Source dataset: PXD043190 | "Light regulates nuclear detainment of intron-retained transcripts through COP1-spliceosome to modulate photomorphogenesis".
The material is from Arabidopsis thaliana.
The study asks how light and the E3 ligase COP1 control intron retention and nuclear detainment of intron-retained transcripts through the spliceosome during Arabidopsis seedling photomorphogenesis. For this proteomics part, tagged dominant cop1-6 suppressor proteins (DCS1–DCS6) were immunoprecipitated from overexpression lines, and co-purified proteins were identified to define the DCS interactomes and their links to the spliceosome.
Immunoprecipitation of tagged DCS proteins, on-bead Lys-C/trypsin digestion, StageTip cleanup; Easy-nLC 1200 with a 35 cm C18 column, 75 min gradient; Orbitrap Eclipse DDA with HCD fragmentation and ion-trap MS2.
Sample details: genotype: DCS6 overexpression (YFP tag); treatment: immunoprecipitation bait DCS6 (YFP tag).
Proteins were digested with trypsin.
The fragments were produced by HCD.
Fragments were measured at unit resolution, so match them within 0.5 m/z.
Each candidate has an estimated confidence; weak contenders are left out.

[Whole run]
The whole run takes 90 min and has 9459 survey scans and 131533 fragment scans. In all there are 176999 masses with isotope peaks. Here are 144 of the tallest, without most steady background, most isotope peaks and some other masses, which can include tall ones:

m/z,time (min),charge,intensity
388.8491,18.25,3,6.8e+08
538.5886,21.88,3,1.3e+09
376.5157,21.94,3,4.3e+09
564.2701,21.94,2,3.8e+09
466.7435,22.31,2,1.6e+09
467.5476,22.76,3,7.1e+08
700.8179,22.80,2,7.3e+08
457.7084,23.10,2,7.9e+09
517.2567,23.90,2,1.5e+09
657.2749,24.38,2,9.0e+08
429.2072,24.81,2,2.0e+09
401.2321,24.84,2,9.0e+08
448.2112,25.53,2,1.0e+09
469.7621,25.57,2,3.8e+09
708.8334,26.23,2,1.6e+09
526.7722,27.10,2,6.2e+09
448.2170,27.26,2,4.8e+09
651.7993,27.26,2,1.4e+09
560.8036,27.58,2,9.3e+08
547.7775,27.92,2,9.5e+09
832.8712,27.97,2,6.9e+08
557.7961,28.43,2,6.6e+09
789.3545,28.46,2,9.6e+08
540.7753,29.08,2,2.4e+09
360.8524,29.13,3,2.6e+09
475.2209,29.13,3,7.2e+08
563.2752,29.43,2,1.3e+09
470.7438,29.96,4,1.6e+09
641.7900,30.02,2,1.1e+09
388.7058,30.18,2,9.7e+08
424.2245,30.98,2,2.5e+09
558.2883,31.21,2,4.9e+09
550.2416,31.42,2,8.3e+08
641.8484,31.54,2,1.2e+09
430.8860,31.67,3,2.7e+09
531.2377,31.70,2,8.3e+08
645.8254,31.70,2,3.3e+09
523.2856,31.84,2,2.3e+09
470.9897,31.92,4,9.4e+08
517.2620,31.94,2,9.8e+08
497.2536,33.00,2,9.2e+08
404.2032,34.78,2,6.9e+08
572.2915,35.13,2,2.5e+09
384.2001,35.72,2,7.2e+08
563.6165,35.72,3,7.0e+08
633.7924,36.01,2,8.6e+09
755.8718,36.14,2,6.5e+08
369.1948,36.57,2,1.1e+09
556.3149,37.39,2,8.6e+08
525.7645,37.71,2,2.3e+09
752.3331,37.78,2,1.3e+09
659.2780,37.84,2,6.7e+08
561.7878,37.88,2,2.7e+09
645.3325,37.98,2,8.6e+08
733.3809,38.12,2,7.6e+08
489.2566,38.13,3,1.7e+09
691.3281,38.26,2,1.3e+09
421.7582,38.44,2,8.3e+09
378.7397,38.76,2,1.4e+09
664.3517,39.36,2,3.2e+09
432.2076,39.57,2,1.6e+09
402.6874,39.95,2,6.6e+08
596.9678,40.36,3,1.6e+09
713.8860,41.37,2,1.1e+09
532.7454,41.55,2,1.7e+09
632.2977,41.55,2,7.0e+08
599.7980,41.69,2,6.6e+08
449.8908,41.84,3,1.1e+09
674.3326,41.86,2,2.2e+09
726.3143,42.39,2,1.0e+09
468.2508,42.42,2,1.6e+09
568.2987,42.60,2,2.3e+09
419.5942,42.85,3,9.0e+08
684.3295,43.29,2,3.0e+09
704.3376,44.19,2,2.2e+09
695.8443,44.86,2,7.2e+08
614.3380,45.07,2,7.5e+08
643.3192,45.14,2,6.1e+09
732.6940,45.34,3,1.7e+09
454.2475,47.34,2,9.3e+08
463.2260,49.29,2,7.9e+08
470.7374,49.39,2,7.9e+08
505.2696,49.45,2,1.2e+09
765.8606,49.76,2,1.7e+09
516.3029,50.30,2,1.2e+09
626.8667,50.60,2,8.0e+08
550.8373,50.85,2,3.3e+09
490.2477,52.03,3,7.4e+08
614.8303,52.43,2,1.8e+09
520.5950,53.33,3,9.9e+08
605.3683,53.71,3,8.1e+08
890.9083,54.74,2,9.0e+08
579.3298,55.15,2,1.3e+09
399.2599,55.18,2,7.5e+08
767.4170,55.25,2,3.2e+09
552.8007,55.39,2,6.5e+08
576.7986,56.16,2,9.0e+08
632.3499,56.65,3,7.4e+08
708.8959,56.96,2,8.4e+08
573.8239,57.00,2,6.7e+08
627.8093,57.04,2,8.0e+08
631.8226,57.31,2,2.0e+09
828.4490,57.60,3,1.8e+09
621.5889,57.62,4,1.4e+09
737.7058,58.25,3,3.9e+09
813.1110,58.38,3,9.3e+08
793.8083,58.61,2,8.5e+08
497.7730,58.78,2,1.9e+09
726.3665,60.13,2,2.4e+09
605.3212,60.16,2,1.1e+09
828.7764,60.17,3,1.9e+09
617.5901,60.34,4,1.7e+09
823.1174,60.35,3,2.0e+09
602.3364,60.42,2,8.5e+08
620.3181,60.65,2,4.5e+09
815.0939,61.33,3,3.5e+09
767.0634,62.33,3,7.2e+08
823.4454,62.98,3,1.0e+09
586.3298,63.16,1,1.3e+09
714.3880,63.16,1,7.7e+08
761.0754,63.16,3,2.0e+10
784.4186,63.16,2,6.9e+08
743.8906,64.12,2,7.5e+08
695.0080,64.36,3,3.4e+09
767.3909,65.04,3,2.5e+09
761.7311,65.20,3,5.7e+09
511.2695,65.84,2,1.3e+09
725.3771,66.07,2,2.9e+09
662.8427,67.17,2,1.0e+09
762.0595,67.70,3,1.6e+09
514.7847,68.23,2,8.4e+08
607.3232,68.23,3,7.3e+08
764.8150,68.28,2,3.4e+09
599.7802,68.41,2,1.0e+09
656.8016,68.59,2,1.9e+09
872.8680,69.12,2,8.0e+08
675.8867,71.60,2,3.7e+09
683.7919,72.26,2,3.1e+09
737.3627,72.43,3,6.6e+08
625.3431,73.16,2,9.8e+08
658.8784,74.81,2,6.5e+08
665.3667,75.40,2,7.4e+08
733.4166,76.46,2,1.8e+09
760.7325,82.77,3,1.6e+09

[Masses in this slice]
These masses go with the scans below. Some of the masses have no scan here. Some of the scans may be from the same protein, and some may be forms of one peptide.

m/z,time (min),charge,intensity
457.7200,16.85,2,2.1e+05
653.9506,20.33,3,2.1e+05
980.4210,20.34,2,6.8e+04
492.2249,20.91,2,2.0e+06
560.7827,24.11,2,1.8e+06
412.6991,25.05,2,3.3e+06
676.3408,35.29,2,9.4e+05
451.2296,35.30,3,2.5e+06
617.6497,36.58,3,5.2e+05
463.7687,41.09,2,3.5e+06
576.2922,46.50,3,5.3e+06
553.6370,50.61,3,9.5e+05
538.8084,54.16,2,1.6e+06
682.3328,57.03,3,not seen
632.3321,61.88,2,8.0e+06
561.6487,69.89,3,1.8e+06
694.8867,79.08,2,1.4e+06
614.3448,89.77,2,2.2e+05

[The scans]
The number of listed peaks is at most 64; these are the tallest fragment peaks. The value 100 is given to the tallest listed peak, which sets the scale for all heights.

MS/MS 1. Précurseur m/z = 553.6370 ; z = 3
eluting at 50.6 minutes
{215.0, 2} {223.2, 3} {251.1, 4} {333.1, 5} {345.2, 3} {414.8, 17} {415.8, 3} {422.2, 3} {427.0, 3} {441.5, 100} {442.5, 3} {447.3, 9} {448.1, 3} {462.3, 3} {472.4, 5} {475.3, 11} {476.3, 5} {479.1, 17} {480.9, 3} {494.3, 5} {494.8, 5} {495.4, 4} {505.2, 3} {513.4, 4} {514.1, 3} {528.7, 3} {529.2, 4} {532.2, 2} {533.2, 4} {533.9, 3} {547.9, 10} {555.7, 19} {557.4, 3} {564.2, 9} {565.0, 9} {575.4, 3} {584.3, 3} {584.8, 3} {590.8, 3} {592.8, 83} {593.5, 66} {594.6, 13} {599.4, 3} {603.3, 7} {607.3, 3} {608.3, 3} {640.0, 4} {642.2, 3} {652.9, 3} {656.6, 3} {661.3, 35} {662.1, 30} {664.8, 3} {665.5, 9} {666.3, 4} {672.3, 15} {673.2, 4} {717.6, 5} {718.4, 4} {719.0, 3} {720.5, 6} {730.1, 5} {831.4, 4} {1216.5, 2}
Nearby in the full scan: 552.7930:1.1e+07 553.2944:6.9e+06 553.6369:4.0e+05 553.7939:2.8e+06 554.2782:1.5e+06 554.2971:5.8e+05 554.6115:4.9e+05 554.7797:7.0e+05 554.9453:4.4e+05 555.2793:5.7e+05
Putative peptide: [Gln->pyro-Glu]-QIIHGALDRPLETGR - 0.99
From: Uncharacterized protein At2g25800 (At2g25800, O82317)
Peak identities:
* 441.5 = y12+++
* 592.8 = y11++
* 661.3 = y12++
* 555.7 = y10-NH3++ or y10-H2O++
* 479.1 = y13+++
* 414.8 = y7++
* 672.3 = y6
* 475.3 = b4
* 547.9 = prec-H2O+++
* 564.2 = y10++
* 447.3 = a4
* 603.3 = b6
* 494.3 = b9++
* 333.1 = y3
* 472.4 = y8++
* 831.4 = b8
* 673.2 = y6 M+1
* 462.3 = y4
* 599.4 = b11++
* 215.0 = y2-NH3
* 532.2 = b5

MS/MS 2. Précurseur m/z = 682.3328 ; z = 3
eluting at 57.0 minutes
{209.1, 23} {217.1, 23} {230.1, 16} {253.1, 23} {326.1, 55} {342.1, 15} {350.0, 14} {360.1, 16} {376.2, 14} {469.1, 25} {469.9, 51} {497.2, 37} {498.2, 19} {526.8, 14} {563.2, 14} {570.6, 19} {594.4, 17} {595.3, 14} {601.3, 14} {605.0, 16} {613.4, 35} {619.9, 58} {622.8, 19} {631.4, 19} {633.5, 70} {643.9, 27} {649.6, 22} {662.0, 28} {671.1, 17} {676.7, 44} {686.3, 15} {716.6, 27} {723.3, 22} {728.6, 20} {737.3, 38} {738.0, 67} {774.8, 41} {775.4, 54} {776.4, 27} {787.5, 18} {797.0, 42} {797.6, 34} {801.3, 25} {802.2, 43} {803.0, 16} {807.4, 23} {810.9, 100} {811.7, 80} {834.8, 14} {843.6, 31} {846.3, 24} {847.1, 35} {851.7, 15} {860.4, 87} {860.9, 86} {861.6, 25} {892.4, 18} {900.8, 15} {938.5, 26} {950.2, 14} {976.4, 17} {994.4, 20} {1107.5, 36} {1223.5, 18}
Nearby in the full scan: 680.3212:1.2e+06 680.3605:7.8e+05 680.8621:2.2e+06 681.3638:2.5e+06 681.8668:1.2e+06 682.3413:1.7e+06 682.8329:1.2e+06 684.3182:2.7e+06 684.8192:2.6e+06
Putative peptide: FPDHPEIGTLHDNFVHAV - 0.99
From: Long chain acyl-CoA synthetase 7, peroxisomal (LACS7, Q8LKS5)
Peak identities:
* 810.9 = b14++
* 860.4 = b15++
* 633.5 = y17+++
* 619.9 = b16+++
* 326.1 = y3
* 775.4 = y14++
* 469.9 = y8++
* 676.7 = prec-H2O+++
* 737.3 = b13++
* 497.2 = b4
* 1107.5 = b10
* 843.6 = y15++
* 662.0 = y12++
* 938.5 = y8
* 469.1 = a4
* 801.3 = y7
* 217.1 = a2
* 723.3 = b6
* 994.4 = b9
* 622.8 = b11++
* 594.4 = b5
* 976.4 = b9-H2O
* 360.1 = b3
* 342.1 = b3-H2O
* 686.3 = y6
* 900.8 = y16++
* 601.3 = y16+++
* 526.8 = y9++

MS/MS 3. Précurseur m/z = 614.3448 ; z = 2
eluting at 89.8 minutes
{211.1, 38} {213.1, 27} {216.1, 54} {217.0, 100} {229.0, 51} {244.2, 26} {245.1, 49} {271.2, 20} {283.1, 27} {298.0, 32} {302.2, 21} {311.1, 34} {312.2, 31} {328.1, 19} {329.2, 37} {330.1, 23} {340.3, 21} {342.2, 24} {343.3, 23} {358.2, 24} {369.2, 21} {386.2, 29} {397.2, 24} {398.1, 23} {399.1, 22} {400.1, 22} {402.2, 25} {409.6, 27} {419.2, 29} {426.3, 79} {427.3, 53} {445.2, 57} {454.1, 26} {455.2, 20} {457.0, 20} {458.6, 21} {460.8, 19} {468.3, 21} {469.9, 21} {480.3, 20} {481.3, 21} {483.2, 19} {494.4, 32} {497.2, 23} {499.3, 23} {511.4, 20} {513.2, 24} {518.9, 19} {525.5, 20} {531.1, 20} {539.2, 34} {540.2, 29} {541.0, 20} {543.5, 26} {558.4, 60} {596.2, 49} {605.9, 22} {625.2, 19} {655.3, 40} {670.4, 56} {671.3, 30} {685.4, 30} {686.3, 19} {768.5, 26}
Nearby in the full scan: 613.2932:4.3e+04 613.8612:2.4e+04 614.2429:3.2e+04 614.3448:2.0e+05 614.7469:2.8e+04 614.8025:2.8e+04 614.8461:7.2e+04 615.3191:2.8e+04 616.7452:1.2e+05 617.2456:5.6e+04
Putative peptide: SELDLPISQLL - 0.98
From: Probable methyltransferase At1g29790 (CLSC5, Q8RWB7)
Peak identities:
* 217.0 = b2
* 558.4 = b5
* 445.2 = b4
* 670.4 = y6
* 245.1 = y2
* 655.3 = b6
* 671.3 = y6 M+1
* 768.5 = b7
* 302.2 = a3

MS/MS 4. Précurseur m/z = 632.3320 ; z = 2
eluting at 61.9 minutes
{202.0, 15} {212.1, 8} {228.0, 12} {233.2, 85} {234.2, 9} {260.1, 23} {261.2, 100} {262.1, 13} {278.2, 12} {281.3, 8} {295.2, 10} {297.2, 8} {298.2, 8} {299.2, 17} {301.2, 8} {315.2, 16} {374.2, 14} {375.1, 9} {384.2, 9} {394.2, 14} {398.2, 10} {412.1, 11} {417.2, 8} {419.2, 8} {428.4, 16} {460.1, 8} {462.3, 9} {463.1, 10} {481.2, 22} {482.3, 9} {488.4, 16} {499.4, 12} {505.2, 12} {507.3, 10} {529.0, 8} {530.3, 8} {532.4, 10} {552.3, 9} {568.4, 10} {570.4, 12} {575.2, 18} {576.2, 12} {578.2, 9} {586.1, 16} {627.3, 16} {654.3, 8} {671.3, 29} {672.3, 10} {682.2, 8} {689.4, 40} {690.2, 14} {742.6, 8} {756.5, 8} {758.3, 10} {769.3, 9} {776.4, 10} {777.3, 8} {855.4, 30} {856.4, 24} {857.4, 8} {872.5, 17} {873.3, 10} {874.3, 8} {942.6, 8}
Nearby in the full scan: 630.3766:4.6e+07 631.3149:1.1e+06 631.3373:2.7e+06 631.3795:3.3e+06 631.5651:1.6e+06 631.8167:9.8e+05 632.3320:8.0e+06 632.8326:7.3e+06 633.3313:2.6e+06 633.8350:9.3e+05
Putative peptide: LFINSPGGSLSAT - 0.99
From: ATP-dependent Clp protease proteolytic subunit 4, chloroplastic (CLPP4, Q94B60)
Peak identities:
* 261.2 = b2
* 233.2 = a2
* 689.4 = y8
* 855.4 = b9-H2O
* 671.3 = y8-H2O
* 260.1 = y3-H2O
* 872.5 = y10-H2O
* 488.4 = b4
* 374.2 = b3
* 278.2 = y3
* 776.4 = y9
* 672.3 = y8-H2O M+1
* 873.3 = y10-H2O M+1
* 654.3 = b6-H2O

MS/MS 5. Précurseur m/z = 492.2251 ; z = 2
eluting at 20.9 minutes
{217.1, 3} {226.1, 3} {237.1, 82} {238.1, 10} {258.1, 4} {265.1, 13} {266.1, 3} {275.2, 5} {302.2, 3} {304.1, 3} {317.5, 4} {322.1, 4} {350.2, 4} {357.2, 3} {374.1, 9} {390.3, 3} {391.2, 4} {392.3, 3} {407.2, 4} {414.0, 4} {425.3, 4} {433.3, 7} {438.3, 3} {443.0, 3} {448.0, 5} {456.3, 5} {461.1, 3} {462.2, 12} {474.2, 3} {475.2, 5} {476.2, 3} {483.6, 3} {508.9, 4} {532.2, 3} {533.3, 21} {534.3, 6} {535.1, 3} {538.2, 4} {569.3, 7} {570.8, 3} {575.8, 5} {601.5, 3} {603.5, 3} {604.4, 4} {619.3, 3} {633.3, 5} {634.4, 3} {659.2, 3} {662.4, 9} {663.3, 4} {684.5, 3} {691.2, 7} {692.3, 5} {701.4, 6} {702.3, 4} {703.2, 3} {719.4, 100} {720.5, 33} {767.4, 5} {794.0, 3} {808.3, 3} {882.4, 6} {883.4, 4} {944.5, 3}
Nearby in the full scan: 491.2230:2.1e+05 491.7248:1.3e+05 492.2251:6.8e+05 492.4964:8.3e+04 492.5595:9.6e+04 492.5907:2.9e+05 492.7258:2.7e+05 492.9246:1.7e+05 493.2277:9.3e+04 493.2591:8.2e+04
Putative peptide: TYGEAASER - 0.99
From: Long chain acyl-CoA synthetase 7, peroxisomal (LACS7, Q8LKS5)
Peak identities:
* 719.4 = y7
* 237.1 = a2
* 720.5 = y7 M+1
* 533.3 = y5
* 265.1 = b2
* 462.2 = y4
* 662.4 = y6
* 374.1 = y3-NH3
* 701.4 = y7-H2O
* 534.3 = y5 M+1
* 882.4 = y8
* 391.2 = y3
* 883.4 = y8 M+1
* 663.3 = y6 M+1
* 322.1 = b3

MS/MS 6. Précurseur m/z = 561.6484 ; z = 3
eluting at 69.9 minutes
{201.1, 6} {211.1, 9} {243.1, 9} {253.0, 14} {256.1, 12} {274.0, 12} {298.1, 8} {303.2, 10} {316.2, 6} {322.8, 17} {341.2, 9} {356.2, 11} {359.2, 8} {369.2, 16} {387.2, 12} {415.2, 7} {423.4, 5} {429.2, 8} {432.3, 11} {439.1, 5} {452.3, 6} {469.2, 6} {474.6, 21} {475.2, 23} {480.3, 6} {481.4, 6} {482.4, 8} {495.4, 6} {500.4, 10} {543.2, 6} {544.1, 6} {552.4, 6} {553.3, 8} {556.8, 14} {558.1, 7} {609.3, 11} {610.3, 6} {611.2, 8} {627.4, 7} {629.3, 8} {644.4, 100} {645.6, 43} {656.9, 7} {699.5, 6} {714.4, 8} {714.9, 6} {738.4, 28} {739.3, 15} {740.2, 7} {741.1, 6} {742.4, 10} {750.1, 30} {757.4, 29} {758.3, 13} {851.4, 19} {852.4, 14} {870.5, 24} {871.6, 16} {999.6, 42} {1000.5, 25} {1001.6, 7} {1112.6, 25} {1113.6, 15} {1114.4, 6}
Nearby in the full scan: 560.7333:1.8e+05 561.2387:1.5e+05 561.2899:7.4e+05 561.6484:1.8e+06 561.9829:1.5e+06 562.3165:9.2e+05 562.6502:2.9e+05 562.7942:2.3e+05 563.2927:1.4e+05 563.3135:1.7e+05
Putative peptide: ALADSIIELIPDEKR - 0.99
From: Phototropic-responsive NPH3 family protein NPY5 (NPY5, Q0WL52)
Peak identities:
* 644.4 = y5
* 999.6 = y8
* 750.1 = y13++
* 757.4 = y6
* 1112.6 = y9
* 1000.5 = y8 M+1
* 870.5 = y7
* 322.8 = y5++
* 871.6 = y7 M+1
* 1113.6 = y9 M+1
* 556.8 = y9++
* 758.3 = y6 M+1
* 256.1 = b3
* 432.3 = y3
* 303.2 = y2
* 500.4 = y8++ or y13+++
* 714.4 = y12++
* 553.3 = b6-H2O
* 627.4 = y5-NH3
* 656.9 = y11++
* 415.2 = y3-NH3

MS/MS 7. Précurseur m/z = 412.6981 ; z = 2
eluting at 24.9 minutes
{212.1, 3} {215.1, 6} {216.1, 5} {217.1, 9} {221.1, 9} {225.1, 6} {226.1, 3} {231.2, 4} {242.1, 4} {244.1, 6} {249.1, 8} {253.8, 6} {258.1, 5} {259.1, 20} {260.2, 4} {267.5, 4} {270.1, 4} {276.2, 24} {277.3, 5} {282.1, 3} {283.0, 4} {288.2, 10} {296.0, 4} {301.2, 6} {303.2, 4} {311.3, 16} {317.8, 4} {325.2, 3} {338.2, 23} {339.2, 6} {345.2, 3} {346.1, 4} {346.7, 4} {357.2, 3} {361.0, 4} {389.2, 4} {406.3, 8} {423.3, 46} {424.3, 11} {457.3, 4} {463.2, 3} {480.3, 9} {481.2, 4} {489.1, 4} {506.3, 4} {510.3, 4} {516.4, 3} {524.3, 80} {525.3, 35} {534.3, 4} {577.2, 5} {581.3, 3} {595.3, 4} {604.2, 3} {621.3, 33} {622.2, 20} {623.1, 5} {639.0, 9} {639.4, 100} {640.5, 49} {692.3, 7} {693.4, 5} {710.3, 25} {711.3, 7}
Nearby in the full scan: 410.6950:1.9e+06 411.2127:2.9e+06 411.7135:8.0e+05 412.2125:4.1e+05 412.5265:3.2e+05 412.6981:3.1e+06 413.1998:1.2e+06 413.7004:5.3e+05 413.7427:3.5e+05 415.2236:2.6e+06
Putative peptide: GGADTFTR - 0.99
From: Eukaryotic translation initiation factor 3 subunit B (TIF3B1, Q9C5Z1)
Peak identities:
* 639.4 = y5
* 524.3 = y4
* 640.5 = y5 M+1
* 423.3 = y3
* 525.3 = y4 M+1
* 710.3 = y6
* 276.2 = y2
* 259.1 = y2-NH3
* 311.3 = y5-H2O++
* 424.3 = y3 M+1
* 406.3 = y3-NH3
* 711.3 = y6 M+1
* 692.3 = y6-H2O
* 301.2 = b4
* 258.1 = y2-H2O
* 506.3 = y4-H2O

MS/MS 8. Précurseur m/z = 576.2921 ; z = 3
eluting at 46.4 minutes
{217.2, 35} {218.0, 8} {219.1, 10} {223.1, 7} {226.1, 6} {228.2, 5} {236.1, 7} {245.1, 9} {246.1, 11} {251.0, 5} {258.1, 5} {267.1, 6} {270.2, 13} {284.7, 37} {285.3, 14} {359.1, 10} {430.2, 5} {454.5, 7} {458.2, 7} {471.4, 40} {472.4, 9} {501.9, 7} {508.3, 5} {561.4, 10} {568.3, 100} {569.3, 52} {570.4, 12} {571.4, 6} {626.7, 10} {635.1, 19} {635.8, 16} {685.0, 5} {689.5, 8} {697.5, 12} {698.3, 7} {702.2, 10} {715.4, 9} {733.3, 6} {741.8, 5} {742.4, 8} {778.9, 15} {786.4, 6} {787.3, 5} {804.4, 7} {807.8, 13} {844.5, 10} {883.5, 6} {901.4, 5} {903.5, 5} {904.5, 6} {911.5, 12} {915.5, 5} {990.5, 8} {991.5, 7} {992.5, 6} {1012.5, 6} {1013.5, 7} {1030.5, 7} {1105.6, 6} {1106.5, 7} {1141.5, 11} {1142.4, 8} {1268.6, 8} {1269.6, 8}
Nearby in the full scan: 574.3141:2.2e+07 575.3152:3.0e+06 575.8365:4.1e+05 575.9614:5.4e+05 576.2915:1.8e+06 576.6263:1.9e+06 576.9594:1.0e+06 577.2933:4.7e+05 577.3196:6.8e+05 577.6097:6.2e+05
Putative peptide: LMNVKEEWEPPQAR - 0.99
From: Eukaryotic translation initiation factor 3 subunit B (TIF3B1, Q9C5Z1)
Peak identities:
* 568.3 = y5
* 471.4 = y4
* 284.7 = y5++
* 217.2 = a2
* 635.1 = y10++
* 807.8 = y13++
* 697.5 = y6
* 1141.5 = y9
* 246.1 = y2
* 844.5 = b7
* 359.1 = b3
* 715.4 = b6
* 472.4 = y4 M+1
* 245.1 = b2
* 1142.4 = y9 M+1
* 1030.5 = b8
* 236.1 = y4++
* 458.2 = b4
* 1013.5 = b8-NH3
* 883.5 = y7
* 1012.5 = y8
* 685.0 = y11++

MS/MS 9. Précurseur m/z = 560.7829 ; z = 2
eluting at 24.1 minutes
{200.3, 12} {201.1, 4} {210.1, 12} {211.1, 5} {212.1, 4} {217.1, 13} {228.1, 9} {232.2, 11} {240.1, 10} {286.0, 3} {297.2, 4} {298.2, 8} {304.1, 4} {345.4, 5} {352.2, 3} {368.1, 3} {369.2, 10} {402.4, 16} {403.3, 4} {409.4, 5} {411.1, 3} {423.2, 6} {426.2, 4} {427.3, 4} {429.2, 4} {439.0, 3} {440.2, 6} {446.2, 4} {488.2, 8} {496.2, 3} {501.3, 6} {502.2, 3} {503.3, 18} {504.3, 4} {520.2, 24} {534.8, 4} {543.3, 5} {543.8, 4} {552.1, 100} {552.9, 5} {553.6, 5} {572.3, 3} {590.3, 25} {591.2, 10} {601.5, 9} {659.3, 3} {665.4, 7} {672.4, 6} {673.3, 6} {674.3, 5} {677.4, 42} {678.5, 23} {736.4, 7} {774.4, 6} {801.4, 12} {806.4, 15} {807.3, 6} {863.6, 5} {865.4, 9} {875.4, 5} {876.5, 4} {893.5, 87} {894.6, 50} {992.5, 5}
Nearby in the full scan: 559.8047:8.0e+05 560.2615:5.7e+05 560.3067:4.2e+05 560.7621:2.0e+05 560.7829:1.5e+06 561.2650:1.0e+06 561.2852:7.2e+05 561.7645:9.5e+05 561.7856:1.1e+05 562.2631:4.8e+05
Putative peptide: QVSESSGTIGR - 0.99
From: Exocyst complex component SEC10b (SEC10b, X5JB51) (or a close relative)
Peak identities:
* 552.1 = prec-H2O++
* 893.5 = y9
* 894.6 = y9 M+1
* 677.4 = y7
* 590.3 = y6
* 678.5 = y7 M+1
* 503.3 = y5
* 806.4 = y8
* 210.1 = b2-H2O
* 232.2 = y2
* 591.2 = y6 M+1
* 228.1 = b2
* 298.2 = b3-NH3
* 807.3 = y8 M+1
* 992.5 = y10
* 345.4 = y3
* 875.4 = y9-H2O
* 297.2 = b3-H2O
* 427.3 = b4-NH3
* 429.2 = y4-NH3
* 426.2 = b4-H2O
* 504.3 = y5 M+1
* 446.2 = y4
* 659.3 = y7-H2O
* 572.3 = y6-H2O

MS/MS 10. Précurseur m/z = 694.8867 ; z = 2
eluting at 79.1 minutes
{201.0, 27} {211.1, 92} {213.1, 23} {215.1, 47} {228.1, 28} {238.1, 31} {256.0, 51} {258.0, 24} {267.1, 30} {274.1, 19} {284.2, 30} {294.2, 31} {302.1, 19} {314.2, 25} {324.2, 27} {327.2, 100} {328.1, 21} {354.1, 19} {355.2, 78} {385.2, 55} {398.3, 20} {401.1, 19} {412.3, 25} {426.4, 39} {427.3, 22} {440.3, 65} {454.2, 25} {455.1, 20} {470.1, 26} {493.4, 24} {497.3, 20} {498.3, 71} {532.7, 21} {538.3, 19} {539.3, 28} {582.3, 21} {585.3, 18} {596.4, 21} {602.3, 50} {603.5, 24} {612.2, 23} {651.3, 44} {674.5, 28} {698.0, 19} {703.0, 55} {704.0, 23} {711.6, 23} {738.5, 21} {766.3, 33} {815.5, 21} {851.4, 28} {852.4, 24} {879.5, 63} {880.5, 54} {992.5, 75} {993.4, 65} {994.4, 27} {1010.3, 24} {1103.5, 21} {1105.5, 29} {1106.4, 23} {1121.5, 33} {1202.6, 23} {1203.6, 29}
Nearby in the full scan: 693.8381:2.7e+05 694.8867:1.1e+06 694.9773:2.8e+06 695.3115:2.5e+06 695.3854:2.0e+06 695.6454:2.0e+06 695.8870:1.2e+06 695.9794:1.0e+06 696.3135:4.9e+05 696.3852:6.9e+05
Putative peptide: SVPLILDIEDFK - 0.99
From: Exocyst complex component SEC10b (SEC10b, X5JB51) (or a close relative)
Peak identities:
* 992.5 = y8
* 440.3 = y7++
* 879.5 = y7
* 256.0 = a3
* 602.3 = y10++
* 651.3 = y5
* 766.3 = y6
* 294.2 = y2
* 284.2 = b3
* 1105.5 = y9
* 851.4 = b8
* 1106.4 = y9 M+1
* 1202.6 = y10
* 738.5 = b7
* 538.3 = y4

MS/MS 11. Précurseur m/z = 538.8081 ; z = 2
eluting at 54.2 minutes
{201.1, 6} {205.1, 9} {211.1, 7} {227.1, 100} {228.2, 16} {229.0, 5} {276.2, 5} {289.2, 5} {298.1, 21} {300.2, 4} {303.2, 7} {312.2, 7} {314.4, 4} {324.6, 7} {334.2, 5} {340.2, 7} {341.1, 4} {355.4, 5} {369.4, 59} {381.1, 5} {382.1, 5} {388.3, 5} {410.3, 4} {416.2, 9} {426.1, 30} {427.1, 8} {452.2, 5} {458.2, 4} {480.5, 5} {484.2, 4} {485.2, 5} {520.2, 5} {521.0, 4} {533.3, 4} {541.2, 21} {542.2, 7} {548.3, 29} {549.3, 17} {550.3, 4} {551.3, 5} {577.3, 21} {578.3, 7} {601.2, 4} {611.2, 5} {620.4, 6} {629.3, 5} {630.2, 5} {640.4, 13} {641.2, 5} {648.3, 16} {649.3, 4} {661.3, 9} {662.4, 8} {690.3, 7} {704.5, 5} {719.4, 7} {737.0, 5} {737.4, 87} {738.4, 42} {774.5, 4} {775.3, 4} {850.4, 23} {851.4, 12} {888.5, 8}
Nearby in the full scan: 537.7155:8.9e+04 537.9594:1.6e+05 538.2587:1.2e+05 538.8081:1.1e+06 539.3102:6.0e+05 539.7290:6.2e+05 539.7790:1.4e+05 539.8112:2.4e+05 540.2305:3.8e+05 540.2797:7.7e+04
Putative peptide: LLLPVDGAHAA - 0.99
From: Exocyst complex component SEC10b (SEC10b, X5JB51) (or a close relative)
Peak identities:
* 227.1 = b2
* 737.4 = y8
* 369.4 = y8++
* 738.4 = y8 M+1
* 426.1 = y5
* 850.4 = y9
* 541.2 = y6
* 298.1 = y3
* 640.4 = y7
* 851.4 = y9 M+1
* 888.5 = a9
* 427.1 = y5 M+1
* 340.2 = b3
* 690.3 = b7-H2O
* 542.2 = y6 M+1
* 719.4 = y8-H2O
* 641.2 = y7 M+1

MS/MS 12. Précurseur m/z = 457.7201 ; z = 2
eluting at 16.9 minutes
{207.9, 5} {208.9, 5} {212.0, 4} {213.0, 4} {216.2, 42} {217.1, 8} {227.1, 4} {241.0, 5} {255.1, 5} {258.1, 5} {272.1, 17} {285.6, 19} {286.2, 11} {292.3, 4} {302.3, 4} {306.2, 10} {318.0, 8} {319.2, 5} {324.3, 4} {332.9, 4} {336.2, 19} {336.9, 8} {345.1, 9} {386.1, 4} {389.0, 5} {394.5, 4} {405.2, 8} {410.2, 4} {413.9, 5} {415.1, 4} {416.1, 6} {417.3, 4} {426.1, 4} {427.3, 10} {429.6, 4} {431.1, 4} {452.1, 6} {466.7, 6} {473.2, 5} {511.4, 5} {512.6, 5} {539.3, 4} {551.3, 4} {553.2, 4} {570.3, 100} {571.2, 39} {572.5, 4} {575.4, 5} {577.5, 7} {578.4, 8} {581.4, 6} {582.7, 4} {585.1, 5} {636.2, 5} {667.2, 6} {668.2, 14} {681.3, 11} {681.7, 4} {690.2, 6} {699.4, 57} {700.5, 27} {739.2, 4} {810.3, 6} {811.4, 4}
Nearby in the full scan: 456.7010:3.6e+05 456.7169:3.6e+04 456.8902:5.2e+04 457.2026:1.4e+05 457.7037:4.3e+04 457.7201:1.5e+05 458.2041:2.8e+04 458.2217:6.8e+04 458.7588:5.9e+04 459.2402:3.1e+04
Putative peptide: SQEPSNPR - 0.99
From: Eukaryotic translation initiation factor 3 subunit B (TIF3B1, Q9C5Z1)
Peak identities:
* 570.3 = y5
* 699.4 = y6
* 216.2 = b2
* 571.2 = y5 M+1
* 700.5 = y6 M+1
* 285.6 = y5++
* 272.1 = y2
* 681.3 = y6-H2O
* 345.1 = b3
* 405.2 = y7-H2O++
* 255.1 = y2-NH3
* 473.2 = y4

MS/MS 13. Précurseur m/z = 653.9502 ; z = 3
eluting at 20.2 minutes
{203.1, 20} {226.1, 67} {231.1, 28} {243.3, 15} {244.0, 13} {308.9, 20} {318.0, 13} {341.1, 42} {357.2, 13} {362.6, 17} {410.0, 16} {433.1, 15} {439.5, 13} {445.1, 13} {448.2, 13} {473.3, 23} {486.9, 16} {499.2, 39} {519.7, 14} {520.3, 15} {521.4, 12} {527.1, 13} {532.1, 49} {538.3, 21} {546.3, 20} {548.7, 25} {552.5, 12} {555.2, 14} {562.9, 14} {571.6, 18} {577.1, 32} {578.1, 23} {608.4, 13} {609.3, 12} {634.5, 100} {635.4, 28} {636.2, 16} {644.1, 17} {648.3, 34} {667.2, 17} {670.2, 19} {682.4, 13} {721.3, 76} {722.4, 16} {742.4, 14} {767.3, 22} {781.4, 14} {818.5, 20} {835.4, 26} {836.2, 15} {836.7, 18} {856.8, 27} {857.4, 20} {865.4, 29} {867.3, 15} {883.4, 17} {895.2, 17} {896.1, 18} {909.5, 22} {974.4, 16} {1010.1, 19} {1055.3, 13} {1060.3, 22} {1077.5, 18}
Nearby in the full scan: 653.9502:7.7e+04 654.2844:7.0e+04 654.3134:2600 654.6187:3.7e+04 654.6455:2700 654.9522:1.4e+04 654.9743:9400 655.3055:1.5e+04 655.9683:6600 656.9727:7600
Putative peptide: TEPQDGPSANQNSGGSSGNR - 0.99
From: Basic leucine zipper 61 (BZIP61, Q9M2K4)
Peak identities:
* 634.5 = y7
* 721.3 = y8
* 499.2 = b10++
* 648.3 = prec-H2O+++
* 577.1 = y6
* 865.4 = y18++ or b9-H2O
* 635.4 = y7 M+1
* 231.1 = b2
* 835.4 = y9
* 203.1 = a2
* 1077.5 = y11
* 667.2 = y14++
* 883.4 = b9
* 722.4 = y8 M+1
* 433.1 = y4
* 520.3 = y5

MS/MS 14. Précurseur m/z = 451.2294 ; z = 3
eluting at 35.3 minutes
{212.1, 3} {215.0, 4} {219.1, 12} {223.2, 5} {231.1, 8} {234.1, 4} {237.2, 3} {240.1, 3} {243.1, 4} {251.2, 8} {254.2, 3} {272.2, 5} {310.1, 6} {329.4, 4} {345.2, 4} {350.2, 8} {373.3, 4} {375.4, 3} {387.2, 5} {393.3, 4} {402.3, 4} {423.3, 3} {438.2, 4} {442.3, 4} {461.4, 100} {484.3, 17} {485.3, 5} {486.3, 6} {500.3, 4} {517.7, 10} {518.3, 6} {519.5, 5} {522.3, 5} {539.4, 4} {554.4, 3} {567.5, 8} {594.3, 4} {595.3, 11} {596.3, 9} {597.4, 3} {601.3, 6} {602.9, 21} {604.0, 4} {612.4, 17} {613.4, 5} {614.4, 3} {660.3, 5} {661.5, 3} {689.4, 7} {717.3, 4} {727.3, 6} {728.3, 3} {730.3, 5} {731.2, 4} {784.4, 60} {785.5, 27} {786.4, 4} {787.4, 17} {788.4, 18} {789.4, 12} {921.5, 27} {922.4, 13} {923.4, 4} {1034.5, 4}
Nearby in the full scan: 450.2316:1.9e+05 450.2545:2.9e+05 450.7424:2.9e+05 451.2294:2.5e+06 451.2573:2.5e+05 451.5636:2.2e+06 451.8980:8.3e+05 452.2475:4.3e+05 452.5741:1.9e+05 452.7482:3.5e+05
Putative peptide: FAVIHGDQPRPD - 0.99
From: Eukaryotic translation initiation factor 3 subunit B (TIF3B1, Q9C5Z1)
Peak identities:
* 461.4 = y8++
* 784.4 = y7
* 785.5 = y7 M+1
* 921.5 = y8
* 602.9 = y11++
* 612.4 = y5
* 484.3 = y4
* 922.4 = y8 M+1
* 219.1 = b2
* 595.3 = y5-NH3
* 517.7 = y9++
* 567.5 = y10++
* 231.1 = y2
* 727.3 = y6
* 485.3 = y4 M+1
* 613.4 = y5 M+1
* 387.2 = y3
* 1034.5 = y9
* 728.3 = y6 M+1

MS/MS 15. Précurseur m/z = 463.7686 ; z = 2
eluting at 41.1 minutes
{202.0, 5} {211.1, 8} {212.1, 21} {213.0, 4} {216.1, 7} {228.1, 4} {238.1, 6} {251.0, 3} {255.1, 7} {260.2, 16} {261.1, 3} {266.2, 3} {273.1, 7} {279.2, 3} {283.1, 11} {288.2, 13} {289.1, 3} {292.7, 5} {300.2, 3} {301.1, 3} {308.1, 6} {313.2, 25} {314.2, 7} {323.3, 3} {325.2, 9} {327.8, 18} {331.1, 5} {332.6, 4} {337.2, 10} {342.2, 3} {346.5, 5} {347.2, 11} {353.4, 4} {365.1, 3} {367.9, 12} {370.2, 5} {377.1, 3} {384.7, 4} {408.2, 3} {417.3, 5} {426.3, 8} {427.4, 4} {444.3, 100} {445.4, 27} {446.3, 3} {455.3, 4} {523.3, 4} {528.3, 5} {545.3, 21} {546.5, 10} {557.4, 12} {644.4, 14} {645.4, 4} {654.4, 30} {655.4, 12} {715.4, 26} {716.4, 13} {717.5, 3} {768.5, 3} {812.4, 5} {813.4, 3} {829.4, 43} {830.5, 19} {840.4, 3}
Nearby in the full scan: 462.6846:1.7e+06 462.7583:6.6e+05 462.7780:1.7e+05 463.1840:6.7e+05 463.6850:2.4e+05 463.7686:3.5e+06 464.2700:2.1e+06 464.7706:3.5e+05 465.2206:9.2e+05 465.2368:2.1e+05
Putative peptide: ASNPIPSKL - 0.99
From: Long chain acyl-CoA synthetase 7, peroxisomal (LACS7, Q8LKS5)
Peak identities:
* 444.3 = y4
* 654.4 = y6
* 445.4 = y4 M+1
* 327.8 = y6++
* 260.2 = y2
* 655.4 = y6 M+1
* 557.4 = y5
* 347.2 = y3
* 426.3 = y4-H2O
* 273.1 = b3
* 255.1 = b3-H2O
* 370.2 = b4
* 768.5 = y7
* 342.2 = a4

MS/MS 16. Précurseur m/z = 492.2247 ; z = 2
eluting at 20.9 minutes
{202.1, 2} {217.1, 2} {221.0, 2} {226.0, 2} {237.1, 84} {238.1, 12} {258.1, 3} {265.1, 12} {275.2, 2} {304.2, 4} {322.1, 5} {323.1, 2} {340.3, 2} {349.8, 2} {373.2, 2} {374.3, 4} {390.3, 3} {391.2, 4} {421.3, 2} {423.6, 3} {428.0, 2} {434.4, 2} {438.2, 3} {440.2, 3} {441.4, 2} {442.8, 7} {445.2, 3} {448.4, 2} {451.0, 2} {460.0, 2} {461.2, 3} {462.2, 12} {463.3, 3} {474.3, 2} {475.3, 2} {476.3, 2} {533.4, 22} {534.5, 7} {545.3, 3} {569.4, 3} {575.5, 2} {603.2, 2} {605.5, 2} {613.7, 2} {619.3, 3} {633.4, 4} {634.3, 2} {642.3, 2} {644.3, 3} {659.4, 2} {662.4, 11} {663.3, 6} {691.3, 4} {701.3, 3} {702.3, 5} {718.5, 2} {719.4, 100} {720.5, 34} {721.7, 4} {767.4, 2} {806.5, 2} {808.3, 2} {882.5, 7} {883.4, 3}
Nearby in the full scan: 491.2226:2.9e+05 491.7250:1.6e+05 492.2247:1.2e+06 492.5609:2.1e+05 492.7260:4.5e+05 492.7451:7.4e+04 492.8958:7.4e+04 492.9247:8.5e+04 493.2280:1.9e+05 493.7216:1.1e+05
Same precursor as scan 5 and at about the same time. Shared peaks include that scan's b2, b3, y3, y4, y5, y6, y7 and y8.
Putative peptide: TYGEAASER - 0.99
From: Long chain acyl-CoA synthetase 7, peroxisomal (LACS7, Q8LKS5)
Peak identities:
* 719.4 = y7
* 237.1 = a2
* 720.5 = y7 M+1
* 533.4 = y5
* 265.1 = b2
* 462.2 = y4
* 662.4 = y6
* 882.5 = y8
* 534.5 = y5 M+1
* 663.3 = y6 M+1
* 322.1 = b3
* 702.3 = y7-NH3
* 391.2 = y3
* 374.3 = y3-NH3
* 883.4 = y8 M+1
* 701.3 = y7-H2O
* 445.2 = y4-NH3
* 644.3 = y6-H2O
* 463.3 = y4 M+1

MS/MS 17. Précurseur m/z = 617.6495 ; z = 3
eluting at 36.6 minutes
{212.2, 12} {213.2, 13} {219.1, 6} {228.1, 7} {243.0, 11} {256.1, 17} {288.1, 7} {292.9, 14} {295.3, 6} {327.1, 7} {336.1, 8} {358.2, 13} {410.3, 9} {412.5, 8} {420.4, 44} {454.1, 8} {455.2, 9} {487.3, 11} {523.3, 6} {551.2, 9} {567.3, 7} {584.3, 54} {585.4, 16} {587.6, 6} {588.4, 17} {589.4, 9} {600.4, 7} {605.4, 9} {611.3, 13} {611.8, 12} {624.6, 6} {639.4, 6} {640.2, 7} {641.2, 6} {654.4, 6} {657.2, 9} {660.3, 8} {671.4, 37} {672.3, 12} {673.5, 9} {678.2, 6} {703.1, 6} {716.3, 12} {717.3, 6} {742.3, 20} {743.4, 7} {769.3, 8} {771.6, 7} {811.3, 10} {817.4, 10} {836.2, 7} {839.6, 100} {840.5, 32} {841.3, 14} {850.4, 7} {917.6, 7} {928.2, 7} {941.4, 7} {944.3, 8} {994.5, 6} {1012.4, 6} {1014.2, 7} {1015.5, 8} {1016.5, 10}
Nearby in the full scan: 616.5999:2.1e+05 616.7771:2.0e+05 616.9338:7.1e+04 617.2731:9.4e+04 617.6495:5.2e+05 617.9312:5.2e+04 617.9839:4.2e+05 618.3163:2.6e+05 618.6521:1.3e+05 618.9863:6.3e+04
Putative peptide: VLNQDSPNGSPASPAIQR - 0.99
From: Uncharacterized protein At2g25800 (At2g25800, O82317)
Peak identities:
* 839.6 = y8
* 584.3 = y5
* 420.4 = y8++
* 671.4 = y6
* 840.5 = y8 M+1
* 742.3 = y7
* 585.4 = y5 M+1
* 292.9 = y5++
* 213.2 = b2
* 611.8 = prec-H2O+++
* 672.3 = y6 M+1
* 487.3 = y4
* 455.2 = b4
* 657.2 = b6
* 743.4 = y7 M+1
* 850.4 = b8-H2O
* 327.1 = b3
* 567.3 = y5-NH3
* 639.4 = b6-H2O
* 994.5 = b10-H2O
* 654.4 = y6-NH3
* 1012.4 = b10

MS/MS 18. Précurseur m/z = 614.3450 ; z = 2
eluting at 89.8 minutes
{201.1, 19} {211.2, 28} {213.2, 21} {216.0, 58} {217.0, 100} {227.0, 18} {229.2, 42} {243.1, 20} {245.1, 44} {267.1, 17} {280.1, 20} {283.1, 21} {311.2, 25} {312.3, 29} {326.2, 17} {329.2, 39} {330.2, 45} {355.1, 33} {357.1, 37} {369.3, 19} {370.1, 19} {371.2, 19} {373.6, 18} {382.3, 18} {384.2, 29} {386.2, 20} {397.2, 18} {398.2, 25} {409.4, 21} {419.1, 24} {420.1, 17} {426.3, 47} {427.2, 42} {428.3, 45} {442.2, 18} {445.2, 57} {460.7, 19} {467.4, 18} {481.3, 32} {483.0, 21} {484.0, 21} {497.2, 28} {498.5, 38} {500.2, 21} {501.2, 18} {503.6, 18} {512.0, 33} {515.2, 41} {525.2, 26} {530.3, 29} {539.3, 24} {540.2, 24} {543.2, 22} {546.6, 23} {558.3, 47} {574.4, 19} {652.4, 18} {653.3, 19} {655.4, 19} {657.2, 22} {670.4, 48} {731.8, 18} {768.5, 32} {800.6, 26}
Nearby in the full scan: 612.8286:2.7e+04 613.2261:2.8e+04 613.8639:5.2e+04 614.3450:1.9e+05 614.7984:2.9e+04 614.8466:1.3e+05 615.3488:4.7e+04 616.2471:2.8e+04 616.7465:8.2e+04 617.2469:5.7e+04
The same precursor as scan 3 and at about the same time. Shared peaks include scan 3's b2, b4, b5, b6, b7, y2 and y6.
Putative peptide: SELDLPISQLL - 0.99
From: Probable methyltransferase At1g29790 (CLSC5, Q8RWB7)
Peak identities:
* 217.0 = b2
* 445.2 = b4
* 670.4 = y6
* 558.3 = b5
* 330.2 = b3
* 245.1 = y2
* 768.5 = b7
* 312.3 = b3-H2O
* 655.4 = b6
* 652.4 = y6-H2O

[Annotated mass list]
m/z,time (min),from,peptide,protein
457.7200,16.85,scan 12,SQEPSNPR,TIF3B1
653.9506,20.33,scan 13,TEPQDGPSANQNSGGSSGNR,BZIP61
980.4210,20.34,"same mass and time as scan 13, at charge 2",TEPQDGPSANQNSGGSSGNR,BZIP61
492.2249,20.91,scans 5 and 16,TYGEAASER,LACS7
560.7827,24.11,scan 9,QVSESSGTIGR,SEC10b (or a close relative)
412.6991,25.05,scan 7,GGADTFTR,TIF3B1
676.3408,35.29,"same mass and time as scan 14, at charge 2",FAVIHGDQPRPD,TIF3B1
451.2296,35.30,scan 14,FAVIHGDQPRPD,TIF3B1
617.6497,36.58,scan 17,VLNQDSPNGSPASPAIQR,Uncharacterized protein At2g25800 (O82317)
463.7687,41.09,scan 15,ASNPIPSKL,LACS7
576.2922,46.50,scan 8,LMNVKEEWEPPQAR,TIF3B1
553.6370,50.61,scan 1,[Gln->pyro-Glu]-QIIHGALDRPLETGR,Uncharacterized protein At2g25800 (O82317)
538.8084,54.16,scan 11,LLLPVDGAHAA,SEC10b (or a close relative)
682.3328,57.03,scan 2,FPDHPEIGTLHDNFVHAV,LACS7
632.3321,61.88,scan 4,LFINSPGGSLSAT,CLPP4
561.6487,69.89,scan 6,ALADSIIELIPDEKR,NPY5
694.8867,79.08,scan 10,SVPLILDIEDFK,SEC10b (or a close relative)
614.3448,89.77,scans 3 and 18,SELDLPISQLL,CLSC5

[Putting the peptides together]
- Scans 1 and 17: 2 peptides of Uncharacterized protein At2g25800 (At2g25800, O82317). These scans cover residues 82-99 and 237-251 of its 993 residues.
- Scans 2, 5, 15 and 16: 3 peptides of Long chain acyl-CoA synthetase 7, peroxisomal (LACS7, Q8LKS5). These scans cover residues 77-94, 120-128 and 692-700 of its 700 residues.
- Scans 7, 8, 12 and 14: 4 peptides of Eukaryotic translation initiation factor 3 subunit B (TIF3B1, Q9C5Z1). These scans cover residues 147-160, 236-243, 269-276 and 475-486 of its 712 residues.
- Scans 9, 10 and 11: 3 peptides of Exocyst complex component SEC10b (SEC10b, X5JB51). These scans cover residues 17-28, 473-483 and 622-632 of its 829 residues. Each could also come from a close relative.